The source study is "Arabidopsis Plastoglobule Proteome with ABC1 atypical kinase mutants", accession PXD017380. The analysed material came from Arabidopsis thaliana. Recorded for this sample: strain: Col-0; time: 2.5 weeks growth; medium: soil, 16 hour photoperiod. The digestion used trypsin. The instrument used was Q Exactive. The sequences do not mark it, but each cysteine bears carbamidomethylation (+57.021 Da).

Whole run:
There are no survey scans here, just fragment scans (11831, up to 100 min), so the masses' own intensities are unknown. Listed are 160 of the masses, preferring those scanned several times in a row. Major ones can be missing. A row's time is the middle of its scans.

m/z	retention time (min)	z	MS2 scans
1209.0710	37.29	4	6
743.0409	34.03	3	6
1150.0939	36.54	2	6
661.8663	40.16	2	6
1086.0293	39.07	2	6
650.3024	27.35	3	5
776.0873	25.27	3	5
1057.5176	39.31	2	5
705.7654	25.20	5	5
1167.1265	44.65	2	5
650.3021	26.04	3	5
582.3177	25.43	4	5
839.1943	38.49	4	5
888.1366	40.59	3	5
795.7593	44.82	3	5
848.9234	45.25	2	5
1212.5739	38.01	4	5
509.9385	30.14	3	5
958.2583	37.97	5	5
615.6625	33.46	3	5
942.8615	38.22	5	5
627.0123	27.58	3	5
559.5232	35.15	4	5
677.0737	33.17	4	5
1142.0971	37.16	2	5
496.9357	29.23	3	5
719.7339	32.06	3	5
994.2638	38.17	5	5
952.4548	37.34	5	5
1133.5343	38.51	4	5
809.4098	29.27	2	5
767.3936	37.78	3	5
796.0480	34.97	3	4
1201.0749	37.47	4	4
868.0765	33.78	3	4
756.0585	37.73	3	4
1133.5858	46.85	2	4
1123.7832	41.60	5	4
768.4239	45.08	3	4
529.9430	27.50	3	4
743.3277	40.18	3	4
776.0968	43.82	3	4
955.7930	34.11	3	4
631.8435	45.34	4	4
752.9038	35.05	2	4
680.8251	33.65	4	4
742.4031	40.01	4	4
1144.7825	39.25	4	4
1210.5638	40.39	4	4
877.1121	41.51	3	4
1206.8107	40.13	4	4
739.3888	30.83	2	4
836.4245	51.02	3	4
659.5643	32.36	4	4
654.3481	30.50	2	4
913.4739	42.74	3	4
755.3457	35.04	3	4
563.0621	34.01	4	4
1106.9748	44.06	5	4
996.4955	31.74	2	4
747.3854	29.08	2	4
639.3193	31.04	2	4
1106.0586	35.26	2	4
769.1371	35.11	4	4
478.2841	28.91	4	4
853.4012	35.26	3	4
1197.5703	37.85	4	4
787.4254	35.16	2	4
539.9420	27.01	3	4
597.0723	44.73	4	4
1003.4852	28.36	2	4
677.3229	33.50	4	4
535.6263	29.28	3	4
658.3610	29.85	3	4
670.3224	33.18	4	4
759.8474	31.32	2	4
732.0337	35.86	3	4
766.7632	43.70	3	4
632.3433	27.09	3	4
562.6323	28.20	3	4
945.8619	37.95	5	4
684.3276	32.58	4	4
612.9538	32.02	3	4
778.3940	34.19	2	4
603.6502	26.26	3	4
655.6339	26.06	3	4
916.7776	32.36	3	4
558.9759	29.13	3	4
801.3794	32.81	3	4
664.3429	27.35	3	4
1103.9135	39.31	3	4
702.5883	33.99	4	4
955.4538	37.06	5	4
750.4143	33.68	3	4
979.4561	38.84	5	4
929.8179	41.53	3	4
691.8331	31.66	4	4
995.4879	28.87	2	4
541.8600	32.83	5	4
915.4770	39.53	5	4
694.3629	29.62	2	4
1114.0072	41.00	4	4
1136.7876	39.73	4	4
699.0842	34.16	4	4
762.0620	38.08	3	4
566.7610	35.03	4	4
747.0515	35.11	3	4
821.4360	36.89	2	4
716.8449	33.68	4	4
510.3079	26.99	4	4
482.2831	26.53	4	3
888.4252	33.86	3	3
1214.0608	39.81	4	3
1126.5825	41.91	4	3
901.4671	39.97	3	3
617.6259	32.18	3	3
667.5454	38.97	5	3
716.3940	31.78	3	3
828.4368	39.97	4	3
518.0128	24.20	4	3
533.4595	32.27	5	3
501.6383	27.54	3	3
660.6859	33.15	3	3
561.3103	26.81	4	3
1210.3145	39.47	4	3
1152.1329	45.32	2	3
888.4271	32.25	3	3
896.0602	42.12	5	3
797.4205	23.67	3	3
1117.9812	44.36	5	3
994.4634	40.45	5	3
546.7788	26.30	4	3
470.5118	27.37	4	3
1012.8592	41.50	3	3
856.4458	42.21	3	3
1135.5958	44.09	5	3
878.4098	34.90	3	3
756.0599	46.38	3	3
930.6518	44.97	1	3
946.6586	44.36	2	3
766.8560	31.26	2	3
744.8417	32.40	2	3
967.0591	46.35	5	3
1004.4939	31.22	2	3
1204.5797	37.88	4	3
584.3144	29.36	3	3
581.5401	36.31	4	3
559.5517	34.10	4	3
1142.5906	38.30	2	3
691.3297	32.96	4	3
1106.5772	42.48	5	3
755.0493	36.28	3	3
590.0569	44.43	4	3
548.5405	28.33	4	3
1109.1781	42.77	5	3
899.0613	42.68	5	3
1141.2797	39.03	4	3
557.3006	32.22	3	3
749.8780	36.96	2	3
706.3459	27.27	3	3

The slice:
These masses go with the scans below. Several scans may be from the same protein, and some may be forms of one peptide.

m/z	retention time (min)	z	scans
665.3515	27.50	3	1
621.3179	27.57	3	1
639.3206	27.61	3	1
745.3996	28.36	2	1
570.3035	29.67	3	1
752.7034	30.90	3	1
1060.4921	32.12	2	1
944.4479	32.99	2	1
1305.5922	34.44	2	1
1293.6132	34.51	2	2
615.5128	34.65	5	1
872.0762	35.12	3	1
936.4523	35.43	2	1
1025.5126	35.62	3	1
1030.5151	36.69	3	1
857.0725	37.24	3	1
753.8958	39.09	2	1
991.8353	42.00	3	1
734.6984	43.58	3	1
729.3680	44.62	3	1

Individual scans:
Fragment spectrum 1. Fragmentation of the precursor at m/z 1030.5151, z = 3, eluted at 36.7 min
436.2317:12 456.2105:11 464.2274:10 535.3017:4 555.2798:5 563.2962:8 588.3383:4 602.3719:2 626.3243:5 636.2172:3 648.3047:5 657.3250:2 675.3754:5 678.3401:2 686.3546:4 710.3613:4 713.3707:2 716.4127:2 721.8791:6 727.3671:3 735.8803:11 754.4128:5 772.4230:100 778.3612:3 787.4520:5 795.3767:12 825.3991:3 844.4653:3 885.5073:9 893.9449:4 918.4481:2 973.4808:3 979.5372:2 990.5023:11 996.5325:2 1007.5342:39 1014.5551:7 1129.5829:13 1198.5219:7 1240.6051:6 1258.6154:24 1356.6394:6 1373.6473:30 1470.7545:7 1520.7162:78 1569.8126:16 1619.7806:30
Matched peaks: 588.3383 y6; 675.3754 y7; 772.4230 y8; 885.5073 y9; 1014.5551 y10; 1129.5829 y11; 1258.6154 y12; 1373.6473 y13; 1520.7162 y14; 1619.7806 y15; 602.3719 b5; 716.4127 b6; 787.4520 b7; 844.4653 b8; 1007.5342 b9; 686.3546 b12 2+; 1470.7545 b13; 735.8803 b13 2+; 1569.8126 b14; 754.4128 y8-H2O; 996.5325 y10-H2O; 1356.6394 y13-NH3; 990.5023 b9-NH3; 1240.6051 b11-NH3; 727.3671 b13-NH3 2+; 979.5372 a9; 456.2105 internal-PSGVD; 464.2274 internal-PH[Oxidation]NV; 555.2798 internal-PSGVDV; 563.2962 internal-PH[Oxidation]NVV; 710.3613 internal-PH[Oxidation]NVVF
Sequences that fit:
* IVFKNNAGYPH[Oxidation]NVVFDEDEIPSGVDVAK (0.50)
* IVFKNNAGYP[Oxidation]HNVVFDEDEIPSGVDVAK (0.25)
Positional isomers that this scan does not fully resolve.
Protein: Plastocyanin major isoform, chloroplastic (DRT112, P42699), if the peptide is right

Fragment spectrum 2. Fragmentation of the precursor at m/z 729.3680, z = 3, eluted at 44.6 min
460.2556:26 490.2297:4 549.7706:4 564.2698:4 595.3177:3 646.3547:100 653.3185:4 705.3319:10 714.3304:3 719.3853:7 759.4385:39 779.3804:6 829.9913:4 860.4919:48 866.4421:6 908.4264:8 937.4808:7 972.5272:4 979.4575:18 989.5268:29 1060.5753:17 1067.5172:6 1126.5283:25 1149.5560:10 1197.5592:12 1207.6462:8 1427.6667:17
Matched peaks: 460.2556 y4; 646.3547 y6; 759.4385 y7; 860.4919 y8; 989.5268 y9; 1060.5753 y10; 1207.6462 y11; 779.3804 b7; 908.4264 b8; 979.4575 b9; 490.2297 b9 2+; 1126.5283 b10; 1197.5592 b11; 1427.6667 b13; 714.3304 b13 2+; 595.3177 y11-H2O 2+; 705.3319 b13-H2O 2+
Sequences that fit:
* MESFGKVEAFAETLVSGLDR (0.90)
Protein: PsbP domain-containing protein 3, chloroplastic (PPD3, Q9S720)

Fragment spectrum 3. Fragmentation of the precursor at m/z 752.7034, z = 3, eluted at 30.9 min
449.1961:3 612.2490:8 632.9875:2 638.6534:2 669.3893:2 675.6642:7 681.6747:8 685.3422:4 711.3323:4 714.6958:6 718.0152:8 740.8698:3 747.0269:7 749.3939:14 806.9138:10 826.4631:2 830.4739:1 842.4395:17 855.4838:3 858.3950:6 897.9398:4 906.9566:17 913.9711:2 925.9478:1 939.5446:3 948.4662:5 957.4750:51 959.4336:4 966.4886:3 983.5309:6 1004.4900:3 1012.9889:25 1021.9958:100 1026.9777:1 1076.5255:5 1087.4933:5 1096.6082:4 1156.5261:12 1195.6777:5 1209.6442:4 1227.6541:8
Matched peaks: 685.3422 y11 2+; 749.3939 y12 2+; 806.9138 y13 2+; 842.4395 y14 2+; 906.9566 y15 2+; 957.4750 y16 2+; 638.6534 y16 3+; 1021.9958 y17 2+; 740.8698 y12-NH3 2+; 897.9398 y15-H2O 2+; 948.4662 y16-H2O 2+; 1012.9889 y17-H2O 2+; 747.0269 prec-NH3 3+
Sequences that fit:
* NVETEADKFRVNGYSEIER (0.90)
Protein: ATP synthase subunit b, chloroplastic (atpF, P56759)

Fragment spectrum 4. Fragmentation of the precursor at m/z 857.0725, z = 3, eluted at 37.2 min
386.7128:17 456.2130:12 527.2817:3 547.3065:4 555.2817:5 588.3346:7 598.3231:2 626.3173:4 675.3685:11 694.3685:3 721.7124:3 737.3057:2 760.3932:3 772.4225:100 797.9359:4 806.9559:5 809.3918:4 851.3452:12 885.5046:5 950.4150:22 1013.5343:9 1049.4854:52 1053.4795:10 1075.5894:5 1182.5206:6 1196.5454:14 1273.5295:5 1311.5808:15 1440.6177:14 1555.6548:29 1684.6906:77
Matched peaks: 588.3346 y6; 675.3685 y7; 772.4225 y8; 386.7128 y8 2+; 885.5046 y9; 737.3057 b7; 851.3452 b8; 950.4150 b9; 1049.4854 b10; 1196.5454 b11; 1311.5808 b12; 1440.6177 b13; 1555.6548 b14; 1684.6906 b15; 456.2130 internal-PSGVD; 555.2817 internal-PSGVDV; 694.3685 internal-PHNVVF
Sequences that fit:
* N[Ammonia-loss]NAGYPHNVVFDEDEIPSGVDVAK (0.30)
* NN[Ammonia-loss]AGYPHNVVFDEDEIPSGVDVAK (0.30)
* NNAGYPHN[Ammonia-loss]VVFDEDEIPSGVDVAK (0.10)
Positional isomers that this scan does not fully resolve.
Protein: Plastocyanin major isoform, chloroplastic (DRT112, P42699), if the peptide is right

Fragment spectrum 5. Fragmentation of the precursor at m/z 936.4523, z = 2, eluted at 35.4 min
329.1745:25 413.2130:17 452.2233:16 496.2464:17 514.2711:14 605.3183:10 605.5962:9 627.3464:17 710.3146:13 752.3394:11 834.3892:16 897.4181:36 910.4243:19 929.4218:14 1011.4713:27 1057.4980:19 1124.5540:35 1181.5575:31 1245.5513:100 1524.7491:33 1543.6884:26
Matched peaks: 605.3183 y5; 752.3394 y6; 910.4243 y8; 1057.4980 y9; 1245.5513 y11; 1543.6884 y14; 514.2711 b5; 627.3464 b6; 1181.5575 y11-CH4SO; 496.2464 b5-H2O; 413.2130 internal-INAN
Sequences that fit:
* TINANIGMFGTM[Oxidation]KEITD (0.90)
Protein: ATP synthase subunit b, chloroplastic (atpF, P56759)

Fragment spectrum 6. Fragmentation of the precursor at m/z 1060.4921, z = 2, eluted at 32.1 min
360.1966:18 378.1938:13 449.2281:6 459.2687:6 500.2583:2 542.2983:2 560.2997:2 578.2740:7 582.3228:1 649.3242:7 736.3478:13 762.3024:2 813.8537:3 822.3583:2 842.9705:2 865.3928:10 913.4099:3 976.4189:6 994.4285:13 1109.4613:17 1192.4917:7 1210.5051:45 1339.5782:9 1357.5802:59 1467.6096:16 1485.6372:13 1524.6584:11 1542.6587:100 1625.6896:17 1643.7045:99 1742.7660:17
Matched peaks: 578.2740 y5; 649.3242 y6; 736.3478 y7; 865.3928 y8; 994.4285 y9; 1109.4613 y10; 1210.5051 y11; 1357.5802 y12; 1485.6372 y13; 1542.6587 y14; 1643.7045 y15; 822.3583 y15 2+; 1742.7660 y16; 976.4189 y9-H2O; 1192.4917 y11-H2O; 1339.5782 y12-H2O; 1467.6096 y13-H2O; 1625.6896 y15-H2O; 813.8537 y15-NH3 2+; 913.4099 y17-H2O 2+; 360.1966 b3-H2O; 560.2997 b5-H2O
Sequences that fit:
* LYTVTGQFTDEESAEQSSK (0.99)
Protein: PsbP domain-containing protein 3, chloroplastic (PPD3, Q9S720)

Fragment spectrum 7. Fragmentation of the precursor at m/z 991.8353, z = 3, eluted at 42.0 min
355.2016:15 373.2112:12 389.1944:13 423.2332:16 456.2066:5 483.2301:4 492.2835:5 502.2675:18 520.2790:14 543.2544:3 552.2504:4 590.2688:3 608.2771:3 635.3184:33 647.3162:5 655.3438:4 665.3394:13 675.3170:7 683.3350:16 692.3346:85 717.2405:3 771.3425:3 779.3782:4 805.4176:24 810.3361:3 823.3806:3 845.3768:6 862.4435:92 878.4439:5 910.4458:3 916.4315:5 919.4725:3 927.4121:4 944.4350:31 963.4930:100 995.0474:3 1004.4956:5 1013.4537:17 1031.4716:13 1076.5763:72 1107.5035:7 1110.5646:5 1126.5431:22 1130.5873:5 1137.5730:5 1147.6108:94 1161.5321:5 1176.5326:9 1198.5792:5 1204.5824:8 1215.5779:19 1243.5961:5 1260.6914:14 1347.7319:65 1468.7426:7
Matched peaks: 423.2332 y3; 635.3184 y5; 692.3346 y6; 805.4176 y7; 862.4435 y8; 963.4930 y9; 1076.5763 y10; 1147.6108 y11; 1260.6914 y12; 1347.7319 y13; 373.2112 b4; 520.2790 b5; 683.3350 b6; 675.3170 y6-NH3; 1130.5873 y11-NH3; 1137.5730 y22-NH3 2+; 355.2016 b4-H2O; 502.2675 b5-H2O; 665.3394 b6-H2O; 492.2835 a5; 655.3438 a6; 456.2066 internal-PQET
Sequences that fit:
* SITAFYPQETSTSNVSIAITGLGPDFTR (0.90)
Protein: PsbP domain-containing protein 3, chloroplastic (PPD3, Q9S720)

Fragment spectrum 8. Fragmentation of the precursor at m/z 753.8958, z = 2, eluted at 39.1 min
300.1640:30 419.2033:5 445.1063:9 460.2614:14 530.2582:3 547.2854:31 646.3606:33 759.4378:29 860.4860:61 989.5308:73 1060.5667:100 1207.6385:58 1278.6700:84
Against scan 2, this peptide measures about 679.31 Da lighter. The peaks in common include scan 2's y6, y7, y8, y9, y10 and y11.
Matched peaks: 547.2854 y5; 646.3606 y6; 759.4378 y7; 860.4860 y8; 989.5308 y9; 1060.5667 y10; 1207.6385 y11; 1278.6700 y12; 530.2582 y5-NH3
Sequences that fit:
* VEAFAETLVSGLDR (0.99)
Protein: PsbP domain-containing protein 3, chloroplastic (PPD3, Q9S720)

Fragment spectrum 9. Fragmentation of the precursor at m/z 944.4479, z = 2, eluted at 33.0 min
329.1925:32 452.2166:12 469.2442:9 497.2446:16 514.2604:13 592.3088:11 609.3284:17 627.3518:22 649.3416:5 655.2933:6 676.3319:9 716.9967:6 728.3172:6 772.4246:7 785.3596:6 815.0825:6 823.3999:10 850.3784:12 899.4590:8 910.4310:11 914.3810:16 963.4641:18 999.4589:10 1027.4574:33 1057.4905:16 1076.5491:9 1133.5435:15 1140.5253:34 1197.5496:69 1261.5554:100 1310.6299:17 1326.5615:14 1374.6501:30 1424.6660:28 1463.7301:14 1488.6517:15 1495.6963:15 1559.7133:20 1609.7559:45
Relative to scan 5, the neutral mass is about 15.99 Da heavier. Recurring here: that scan's b5, b6, y8 and y9. Shifted by that mass: scan 5's y11 to 1261.5554, y14 to 1559.7133.
Matched peaks: 910.4310 y8; 1057.4905 y9; 1261.5554 y11; 1374.6501 y12; 1488.6517 y13; 1559.7133 y14; 514.2604 b5; 627.3518 b6; 1140.5253 y10-CH4SO; 1197.5496 y11-CH4SO; 1310.6299 y12-CH4SO; 1609.7559 y15-CH4SO; 497.2446 b5-NH3; 609.3284 b6-H2O
Sequences that fit:
* TINANIGM[Oxidation]FGTM[Oxidation]KEITD (0.90)
Protein: ATP synthase subunit b, chloroplastic (atpF, P56759)

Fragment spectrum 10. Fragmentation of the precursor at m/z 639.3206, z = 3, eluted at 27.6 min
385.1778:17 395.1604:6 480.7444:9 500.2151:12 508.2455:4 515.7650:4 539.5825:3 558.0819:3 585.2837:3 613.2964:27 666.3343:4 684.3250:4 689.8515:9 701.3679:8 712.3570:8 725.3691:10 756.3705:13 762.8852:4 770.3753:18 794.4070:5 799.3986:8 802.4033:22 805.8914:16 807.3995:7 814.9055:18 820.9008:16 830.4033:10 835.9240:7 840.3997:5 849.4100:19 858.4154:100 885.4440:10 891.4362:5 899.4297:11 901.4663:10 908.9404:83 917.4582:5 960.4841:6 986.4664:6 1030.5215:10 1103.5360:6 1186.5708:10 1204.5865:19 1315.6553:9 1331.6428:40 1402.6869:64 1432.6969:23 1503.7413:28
Matched peaks: 385.1778 y4; 500.2151 y5; 613.2964 y6; 712.3570 y7; 799.3986 y8; 508.2455 y10 2+; 814.9055 y15 2+; 858.4154 y16 2+; 908.9404 y17 2+; 901.4663 b8; 1030.5215 b9; 515.7650 b9 2+; 1204.5865 b11; 805.8914 y15-H2O 2+; 849.4100 y16-H2O 2+; 1186.5708 b11-H2O
Sequences that fit:
* VTSSQRLEESSVLDAHAS (0.99)
Protein: PsbP domain-containing protein 5, chloroplastic (PPD5, P82715)

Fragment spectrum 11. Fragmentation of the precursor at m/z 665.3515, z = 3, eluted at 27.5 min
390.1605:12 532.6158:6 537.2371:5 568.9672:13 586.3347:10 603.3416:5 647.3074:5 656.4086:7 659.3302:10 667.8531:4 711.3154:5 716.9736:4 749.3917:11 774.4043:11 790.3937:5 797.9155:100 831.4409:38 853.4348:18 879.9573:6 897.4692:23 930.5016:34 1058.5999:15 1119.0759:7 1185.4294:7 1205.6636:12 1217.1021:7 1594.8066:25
Matched peaks: 586.3347 y5; 774.4043 y7; 831.4409 y8; 930.5016 y9; 1058.5999 y10; 1205.6636 y11; 603.3416 y11 2+; 667.8531 y12 2+; 749.3917 y13 2+; 1594.8066 y14; 797.9155 y14 2+; 897.4692 y16 2+; 853.4348 y15-NH3 2+; 537.2371 internal-PYEF
Sequences that fit:
* SIAQPYEFKVGSTPGKER (0.99)
Protein: Peptidyl-prolyl cis-trans isomerase FKBP18, chloroplastic (FKBP18, Q9LM71)

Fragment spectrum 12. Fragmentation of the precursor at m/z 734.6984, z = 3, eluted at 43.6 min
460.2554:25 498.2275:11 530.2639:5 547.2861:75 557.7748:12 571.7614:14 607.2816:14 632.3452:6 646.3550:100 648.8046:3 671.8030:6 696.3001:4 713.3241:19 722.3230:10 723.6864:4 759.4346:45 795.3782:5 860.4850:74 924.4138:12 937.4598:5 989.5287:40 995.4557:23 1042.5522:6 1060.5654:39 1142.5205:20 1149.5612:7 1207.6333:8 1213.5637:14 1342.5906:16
Compared with scan 2, this peptide measures about 15.99 Da heavier. Recurring here: scan 2's y4, y6, y7, y8, y9, y10 and y11. Moved by the same mass, divided by the ion's charge: that scan's b7 to 795.3782, b8 to 924.4138, b9 to 995.4557, b9 2+ to 498.2275, b10 to 1142.5205.
Matched peaks: 460.2554 y4; 547.2861 y5; 646.3550 y6; 759.4346 y7; 860.4850 y8; 989.5287 y9; 1060.5654 y10; 1207.6333 y11; 696.3001 b6; 795.3782 b7; 924.4138 b8; 995.4557 b9; 498.2275 b9 2+; 1142.5205 b10; 571.7614 b10 2+; 1213.5637 b11; 607.2816 b11 2+; 1342.5906 b12; 671.8030 b12 2+; 722.3230 b13 2+; 530.2639 y5-NH3; 1042.5522 y10-H2O; 1149.5612 b11-CH4SO; 713.3241 b13-H2O 2+
Sequences that fit:
* M[Oxidation]ESFGKVEAFAETLVSGLDR (0.99)
Protein: PsbP domain-containing protein 3, chloroplastic (PPD3, Q9S720)

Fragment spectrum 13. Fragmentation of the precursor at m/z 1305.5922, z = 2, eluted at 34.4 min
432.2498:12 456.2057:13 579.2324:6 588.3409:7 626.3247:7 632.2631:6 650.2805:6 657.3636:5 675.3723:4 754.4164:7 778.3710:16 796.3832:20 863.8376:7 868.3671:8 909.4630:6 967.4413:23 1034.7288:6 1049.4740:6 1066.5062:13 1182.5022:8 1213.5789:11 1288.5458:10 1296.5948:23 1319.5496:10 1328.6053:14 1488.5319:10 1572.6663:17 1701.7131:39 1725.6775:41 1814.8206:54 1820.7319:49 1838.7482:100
Matched peaks: nothing assigned
Sequences that fit: unidentified

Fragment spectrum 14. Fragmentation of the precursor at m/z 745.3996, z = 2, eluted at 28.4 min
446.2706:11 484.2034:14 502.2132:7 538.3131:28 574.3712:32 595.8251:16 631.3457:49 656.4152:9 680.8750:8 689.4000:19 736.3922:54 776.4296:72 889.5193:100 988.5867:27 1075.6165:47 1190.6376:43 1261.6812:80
Matched peaks: 446.2706 y4; 574.3712 y5; 689.4000 y6; 776.4296 y7; 889.5193 y8; 988.5867 y9; 1075.6165 y10; 538.3131 y10 2+; 1190.6376 y11; 595.8251 y11 2+; 1261.6812 y12; 631.3457 y12 2+; 680.8750 y13 2+; 502.2132 b5; 484.2034 b5-H2O; 736.3922 prec-H2O 2+
Sequences that fit:
* EVADSVLSDKSALR (0.99)
Protein: PsbP domain-containing protein 5, chloroplastic (PPD5, P82715)

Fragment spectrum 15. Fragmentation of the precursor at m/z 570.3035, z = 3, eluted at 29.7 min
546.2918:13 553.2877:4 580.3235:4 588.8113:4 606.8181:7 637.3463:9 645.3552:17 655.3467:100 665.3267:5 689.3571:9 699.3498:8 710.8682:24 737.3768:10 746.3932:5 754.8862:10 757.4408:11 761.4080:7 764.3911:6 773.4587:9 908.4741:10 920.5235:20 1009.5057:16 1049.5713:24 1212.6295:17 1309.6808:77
Against scan 11, this peptide measures about 285.14 Da lighter. Moved by the same mass, divided by the ion's charge: that scan's y8 to 546.2918 (y6 here), y9 to 645.3552 (y7 here), y10 to 773.4587 (y8 here), y11 to 920.5235 (y9 here), y13 2+ to 606.8181 (y11 2+ here).
Matched peaks: 546.2918 y6; 645.3552 y7; 773.4587 y8; 920.5235 y9; 1049.5713 y10; 1212.6295 y11; 606.8181 y11 2+; 1309.6808 y12; 655.3467 y12 2+; 754.8862 y14 2+; 710.8682 y13-NH3 2+; 665.3267 internal-PYEFK
Sequences that fit:
* SIAQPYEFKVGSTPGK (0.99)
Protein: Peptidyl-prolyl cis-trans isomerase FKBP18, chloroplastic (FKBP18, Q9LM71)

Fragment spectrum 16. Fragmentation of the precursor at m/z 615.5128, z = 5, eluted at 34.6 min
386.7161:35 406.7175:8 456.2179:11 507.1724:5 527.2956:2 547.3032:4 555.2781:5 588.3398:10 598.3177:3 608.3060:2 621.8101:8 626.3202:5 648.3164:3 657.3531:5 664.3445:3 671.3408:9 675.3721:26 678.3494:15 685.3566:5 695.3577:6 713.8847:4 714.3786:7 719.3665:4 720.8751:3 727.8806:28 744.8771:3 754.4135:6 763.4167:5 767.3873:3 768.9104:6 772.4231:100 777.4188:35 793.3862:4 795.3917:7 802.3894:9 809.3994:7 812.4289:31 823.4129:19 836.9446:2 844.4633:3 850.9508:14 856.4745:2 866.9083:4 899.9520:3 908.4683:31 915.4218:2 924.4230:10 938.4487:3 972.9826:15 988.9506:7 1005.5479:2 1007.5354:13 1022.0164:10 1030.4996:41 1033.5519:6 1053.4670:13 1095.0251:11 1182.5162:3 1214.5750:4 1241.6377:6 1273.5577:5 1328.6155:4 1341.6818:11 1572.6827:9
Matched peaks: 588.3398 y6; 675.3721 y7; 772.4231 y8; 386.7161 y8 2+; 844.4633 b8; 1007.5354 b9; 1241.6377 b11; 678.3494 b12 2+; 727.8806 b13 2+; 777.4188 b14 2+; 850.9508 b15 2+; 908.4683 b16 2+; 972.9826 b17 2+; 1030.4996 b18 2+; 1095.0251 b19 2+; 657.3531 y7-H2O; 754.4135 y8-H2O; 719.3665 b13-NH3 2+; 768.9104 b14-NH3 2+; 899.9520 b16-NH3 2+; 507.1724 internal-FDED; 547.3032 internal-PHNVV; 555.2781 internal-PSGVDV
Sequences that fit:
* IVFKNNAGYPHNVVFDEDEIPSGVDVAK (0.99)
Protein: Plastocyanin major isoform, chloroplastic (DRT112, P42699)
Apparently also in the isolation window: DRFYLQPLPPTEAAAR, charge 3, m/z 615.66; its peaks: 695.3577 b5; 812.4289 y8; 823.4129 b6; 1033.5519 b8

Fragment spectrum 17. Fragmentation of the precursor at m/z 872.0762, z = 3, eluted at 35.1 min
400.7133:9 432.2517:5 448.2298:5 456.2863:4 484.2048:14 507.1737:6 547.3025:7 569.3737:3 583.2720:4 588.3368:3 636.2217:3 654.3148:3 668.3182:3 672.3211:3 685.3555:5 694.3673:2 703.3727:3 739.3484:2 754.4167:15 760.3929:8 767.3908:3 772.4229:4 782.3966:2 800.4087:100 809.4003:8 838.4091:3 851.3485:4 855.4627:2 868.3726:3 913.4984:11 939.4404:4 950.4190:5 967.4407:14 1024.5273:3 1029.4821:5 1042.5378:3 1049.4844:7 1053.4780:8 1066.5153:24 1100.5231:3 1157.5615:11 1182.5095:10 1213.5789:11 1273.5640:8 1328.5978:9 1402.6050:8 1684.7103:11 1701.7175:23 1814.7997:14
Matched peaks: 432.2517 y4; 588.3368 y6; 703.3727 y7; 800.4087 y8; 400.7133 y8 2+; 913.4984 y9; 1042.5378 y10; 1157.5615 y11; 868.3726 b8; 967.4407 b9; 1066.5153 b10; 1213.5789 b11; 1328.5978 b12; 1701.7175 b15; 851.3485 b15 2+; 1814.7997 b16; 685.3555 y7-H2O; 782.3966 y8-H2O; 1024.5273 y10-H2O; 950.4190 b9-NH3; 1049.4844 b10-NH3; 1684.7103 b15-NH3; 939.4404 a9; 448.2298 internal-PHNV; 484.2048 internal-PS[Formyl]GVD; 507.1737 internal-FDED; 547.3025 internal-PHNVV; 583.2720 internal-PS[Formyl]GVDV; 694.3673 internal-PHNVVF
Sequences that fit:
* NNAGYPHNVVFDEDEIPS[Formyl]GVDVAK (0.90)
Protein: Plastocyanin major isoform, chloroplastic (DRT112, P42699)

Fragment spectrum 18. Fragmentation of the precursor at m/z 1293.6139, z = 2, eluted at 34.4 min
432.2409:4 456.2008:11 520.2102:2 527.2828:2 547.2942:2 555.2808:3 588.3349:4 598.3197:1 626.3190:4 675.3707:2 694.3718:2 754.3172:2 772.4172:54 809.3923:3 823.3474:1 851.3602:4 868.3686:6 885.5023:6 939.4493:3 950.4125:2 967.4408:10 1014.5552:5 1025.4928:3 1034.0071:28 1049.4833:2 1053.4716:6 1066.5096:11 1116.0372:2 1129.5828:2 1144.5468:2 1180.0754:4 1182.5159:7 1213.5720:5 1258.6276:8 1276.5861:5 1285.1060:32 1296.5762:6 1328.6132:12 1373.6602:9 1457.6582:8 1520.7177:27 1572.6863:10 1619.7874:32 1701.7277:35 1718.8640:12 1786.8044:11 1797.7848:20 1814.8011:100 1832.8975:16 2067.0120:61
Against scan 17, this peptide measures about 27.99 Da lighter. Recurring here: that scan's b10, b11, b12, b15, b15 2+, b16, y4 and y6. Shifted by that mass: scan 17's y7 to 675.3707, y8 to 772.4172, y9 to 885.5023, y10 to 1014.5552, y11 to 1129.5828.
Matched peaks: 432.2409 y4; 588.3349 y6; 675.3707 y7; 772.4172 y8; 885.5023 y9; 1014.5552 y10; 1129.5828 y11; 1258.6276 y12; 1373.6602 y13; 1520.7177 y14; 1619.7874 y15; 1718.8640 y16; 1832.8975 y17; 2067.0120 y19; 1034.0071 y19 2+; 520.2102 b5; 754.3172 b7; 868.3686 b8; 967.4408 b9; 1066.5096 b10; 1213.5720 b11; 1328.6132 b12; 1457.6582 b13; 1572.6863 b14; 1701.7277 b15; 851.3602 b15 2+; 1814.8011 b16; 1025.4928 y19-NH3 2+; 950.4125 b9-NH3; 1049.4833 b10-NH3; 1797.7848 b16-NH3; 939.4493 a9; 1786.8044 a16; 1285.1060 prec-NH3 2+; 555.2808 internal-PSGVDV; 694.3718 internal-PHNVVF
Sequences that fit:
* NNAGYPHNVVFDEDEIPSGVDVAK (0.99)
Protein: Plastocyanin major isoform, chloroplastic (DRT112, P42699)

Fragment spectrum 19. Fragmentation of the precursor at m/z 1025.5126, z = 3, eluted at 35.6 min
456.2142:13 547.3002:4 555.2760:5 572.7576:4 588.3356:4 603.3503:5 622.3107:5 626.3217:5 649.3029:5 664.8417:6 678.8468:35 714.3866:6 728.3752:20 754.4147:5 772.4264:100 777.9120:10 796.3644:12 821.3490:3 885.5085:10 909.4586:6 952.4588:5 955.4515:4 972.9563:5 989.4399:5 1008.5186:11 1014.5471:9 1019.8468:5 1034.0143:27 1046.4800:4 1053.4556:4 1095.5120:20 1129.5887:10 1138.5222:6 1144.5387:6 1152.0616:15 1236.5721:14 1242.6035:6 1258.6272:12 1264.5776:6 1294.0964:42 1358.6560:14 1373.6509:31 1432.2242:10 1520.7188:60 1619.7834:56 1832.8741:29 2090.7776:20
Compared with scan 16, the neutral mass is about 0.99 Da heavier. Recurring here: that scan's y6 and y8. Shifted by that mass, divided by the ion's charge: that scan's b9 to 1008.5186, b12 2+ to 678.8468, b13 2+ to 728.3752, b14 2+ to 777.9120, b19 2+ to 1095.5120.
Matched peaks: 588.3356 y6; 772.4264 y8; 885.5085 y9; 1014.5471 y10; 1129.5887 y11; 1258.6272 y12; 1373.6509 y13; 1520.7188 y14; 1619.7834 y15; 1832.8741 y17; 1034.0143 y19 2+; 1236.5721 y23 2+; 1294.0964 y24 2+; 603.3503 b5; 1008.5186 b9; 678.8468 b12 2+; 728.3752 b13 2+; 777.9120 b14 2+; 1095.5120 b19 2+; 1152.0616 b20 2+; 754.4147 y8-H2O; 1019.8468 prec-NH3 3+; 456.2142 internal-PSGVD; 547.3002 internal-PHNVV; 555.2760 internal-PSGVDV
Sequences that fit:
* IVFKN[Deamidated]NAGYPHNVVFDEDEIPSGVDVAK (0.95)
Protein: Plastocyanin major isoform, chloroplastic (DRT112, P42699)

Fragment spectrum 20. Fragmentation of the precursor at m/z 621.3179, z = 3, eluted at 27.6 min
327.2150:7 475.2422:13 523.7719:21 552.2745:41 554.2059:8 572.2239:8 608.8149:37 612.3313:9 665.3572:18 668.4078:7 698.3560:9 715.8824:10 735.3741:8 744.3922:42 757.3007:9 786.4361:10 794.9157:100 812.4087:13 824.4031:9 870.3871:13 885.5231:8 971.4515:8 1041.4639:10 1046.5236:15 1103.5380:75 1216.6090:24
Matched peaks: 698.3560 y6; 812.4087 y7; 475.2422 y8 2+; 1046.5236 y9; 1103.5380 y10; 552.2745 y10 2+; 1216.6090 y11; 608.8149 y11 2+; 665.3572 y12 2+; 715.8824 y13 2+; 744.3922 y14 2+; 794.9157 y15 2+
Sequences that fit:
* SWTGTIIGPHNTVHEGR (0.99)
Protein: Ubiquitin-conjugating enzyme E2 variant 1D (UEV1D, Q9SVD7) (or a close relative)

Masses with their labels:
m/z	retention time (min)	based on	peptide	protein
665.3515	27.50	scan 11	SIAQPYEFKVGSTPGKER	FKBP18
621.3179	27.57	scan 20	SWTGTIIGPHNTVHEGR	UEV1D (or a close relative)
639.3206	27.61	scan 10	VTSSQRLEESSVLDAHAS	PPD5
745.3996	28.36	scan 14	EVADSVLSDKSALR	PPD5
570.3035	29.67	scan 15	SIAQPYEFKVGSTPGK	FKBP18
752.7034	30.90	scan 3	NVETEADKFRVNGYSEIER	atpF
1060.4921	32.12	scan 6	LYTVTGQFTDEESAEQSSK	PPD3
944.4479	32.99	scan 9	TINANIGM[Oxidation]FGTM[Oxidation]KEITD	atpF
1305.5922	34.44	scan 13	unassigned	-
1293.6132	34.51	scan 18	NNAGYPHNVVFDEDEIPSGVDVAK	DRT112
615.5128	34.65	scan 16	IVFKNNAGYPHNVVFDEDEIPSGVDVAK	DRT112
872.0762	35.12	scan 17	NNAGYPHNVVFDEDEIPS[Formyl]GVDVAK	DRT112
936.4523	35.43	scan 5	TINANIGMFGTM[Oxidation]KEITD	atpF
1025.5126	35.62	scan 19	IVFKN[Deamidated]NAGYPHNVVFDEDEIPSGVDVAK	DRT112
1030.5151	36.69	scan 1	IVFKNNAGYPH[Oxidation]NVVFDEDEIPSGVDVAK (only a guess)	DRT112, if the peptide is right
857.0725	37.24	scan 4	N[Ammonia-loss]NAGYPHNVVFDEDEIPSGVDVAK (only a guess)	DRT112, if the peptide is right
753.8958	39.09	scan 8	VEAFAETLVSGLDR	PPD3
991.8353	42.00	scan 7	SITAFYPQETSTSNVSIAITGLGPDFTR	PPD3
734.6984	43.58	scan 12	M[Oxidation]ESFGKVEAFAETLVSGLDR	PPD3
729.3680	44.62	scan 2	MESFGKVEAFAETLVSGLDR	PPD3

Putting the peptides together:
- Scans 2, 6, 7, 8 and 12: 4 peptides of PsbP domain-containing protein 3, chloroplastic (PPD3, Q9S720). These scans cover residues 118-165 and 218-236 of its 247 residues.
- Scans 3, 5 and 9: 2 peptides of ATP synthase subunit b, chloroplastic (atpF, P56759). These scans cover residues 87-105 and 168-184 of its 184 residues.
- Scans 10 and 14: 2 peptides of PsbP domain-containing protein 5, chloroplastic (PPD5, P82715). These scans cover residues 178-209 of its 297 residues.
- Scans 11 and 15: 2 peptides of Peptidyl-prolyl cis-trans isomerase FKBP18, chloroplastic (FKBP18, Q9LM71). These scans cover residues 138-155 of its 232 residues.
- Scans 16, 17, 18 and 19: 2 peptides of Plastocyanin major isoform, chloroplastic (DRT112, P42699). These scans cover residues 95-122 of its 167 residues. Scans 1 and 4 may belong here too.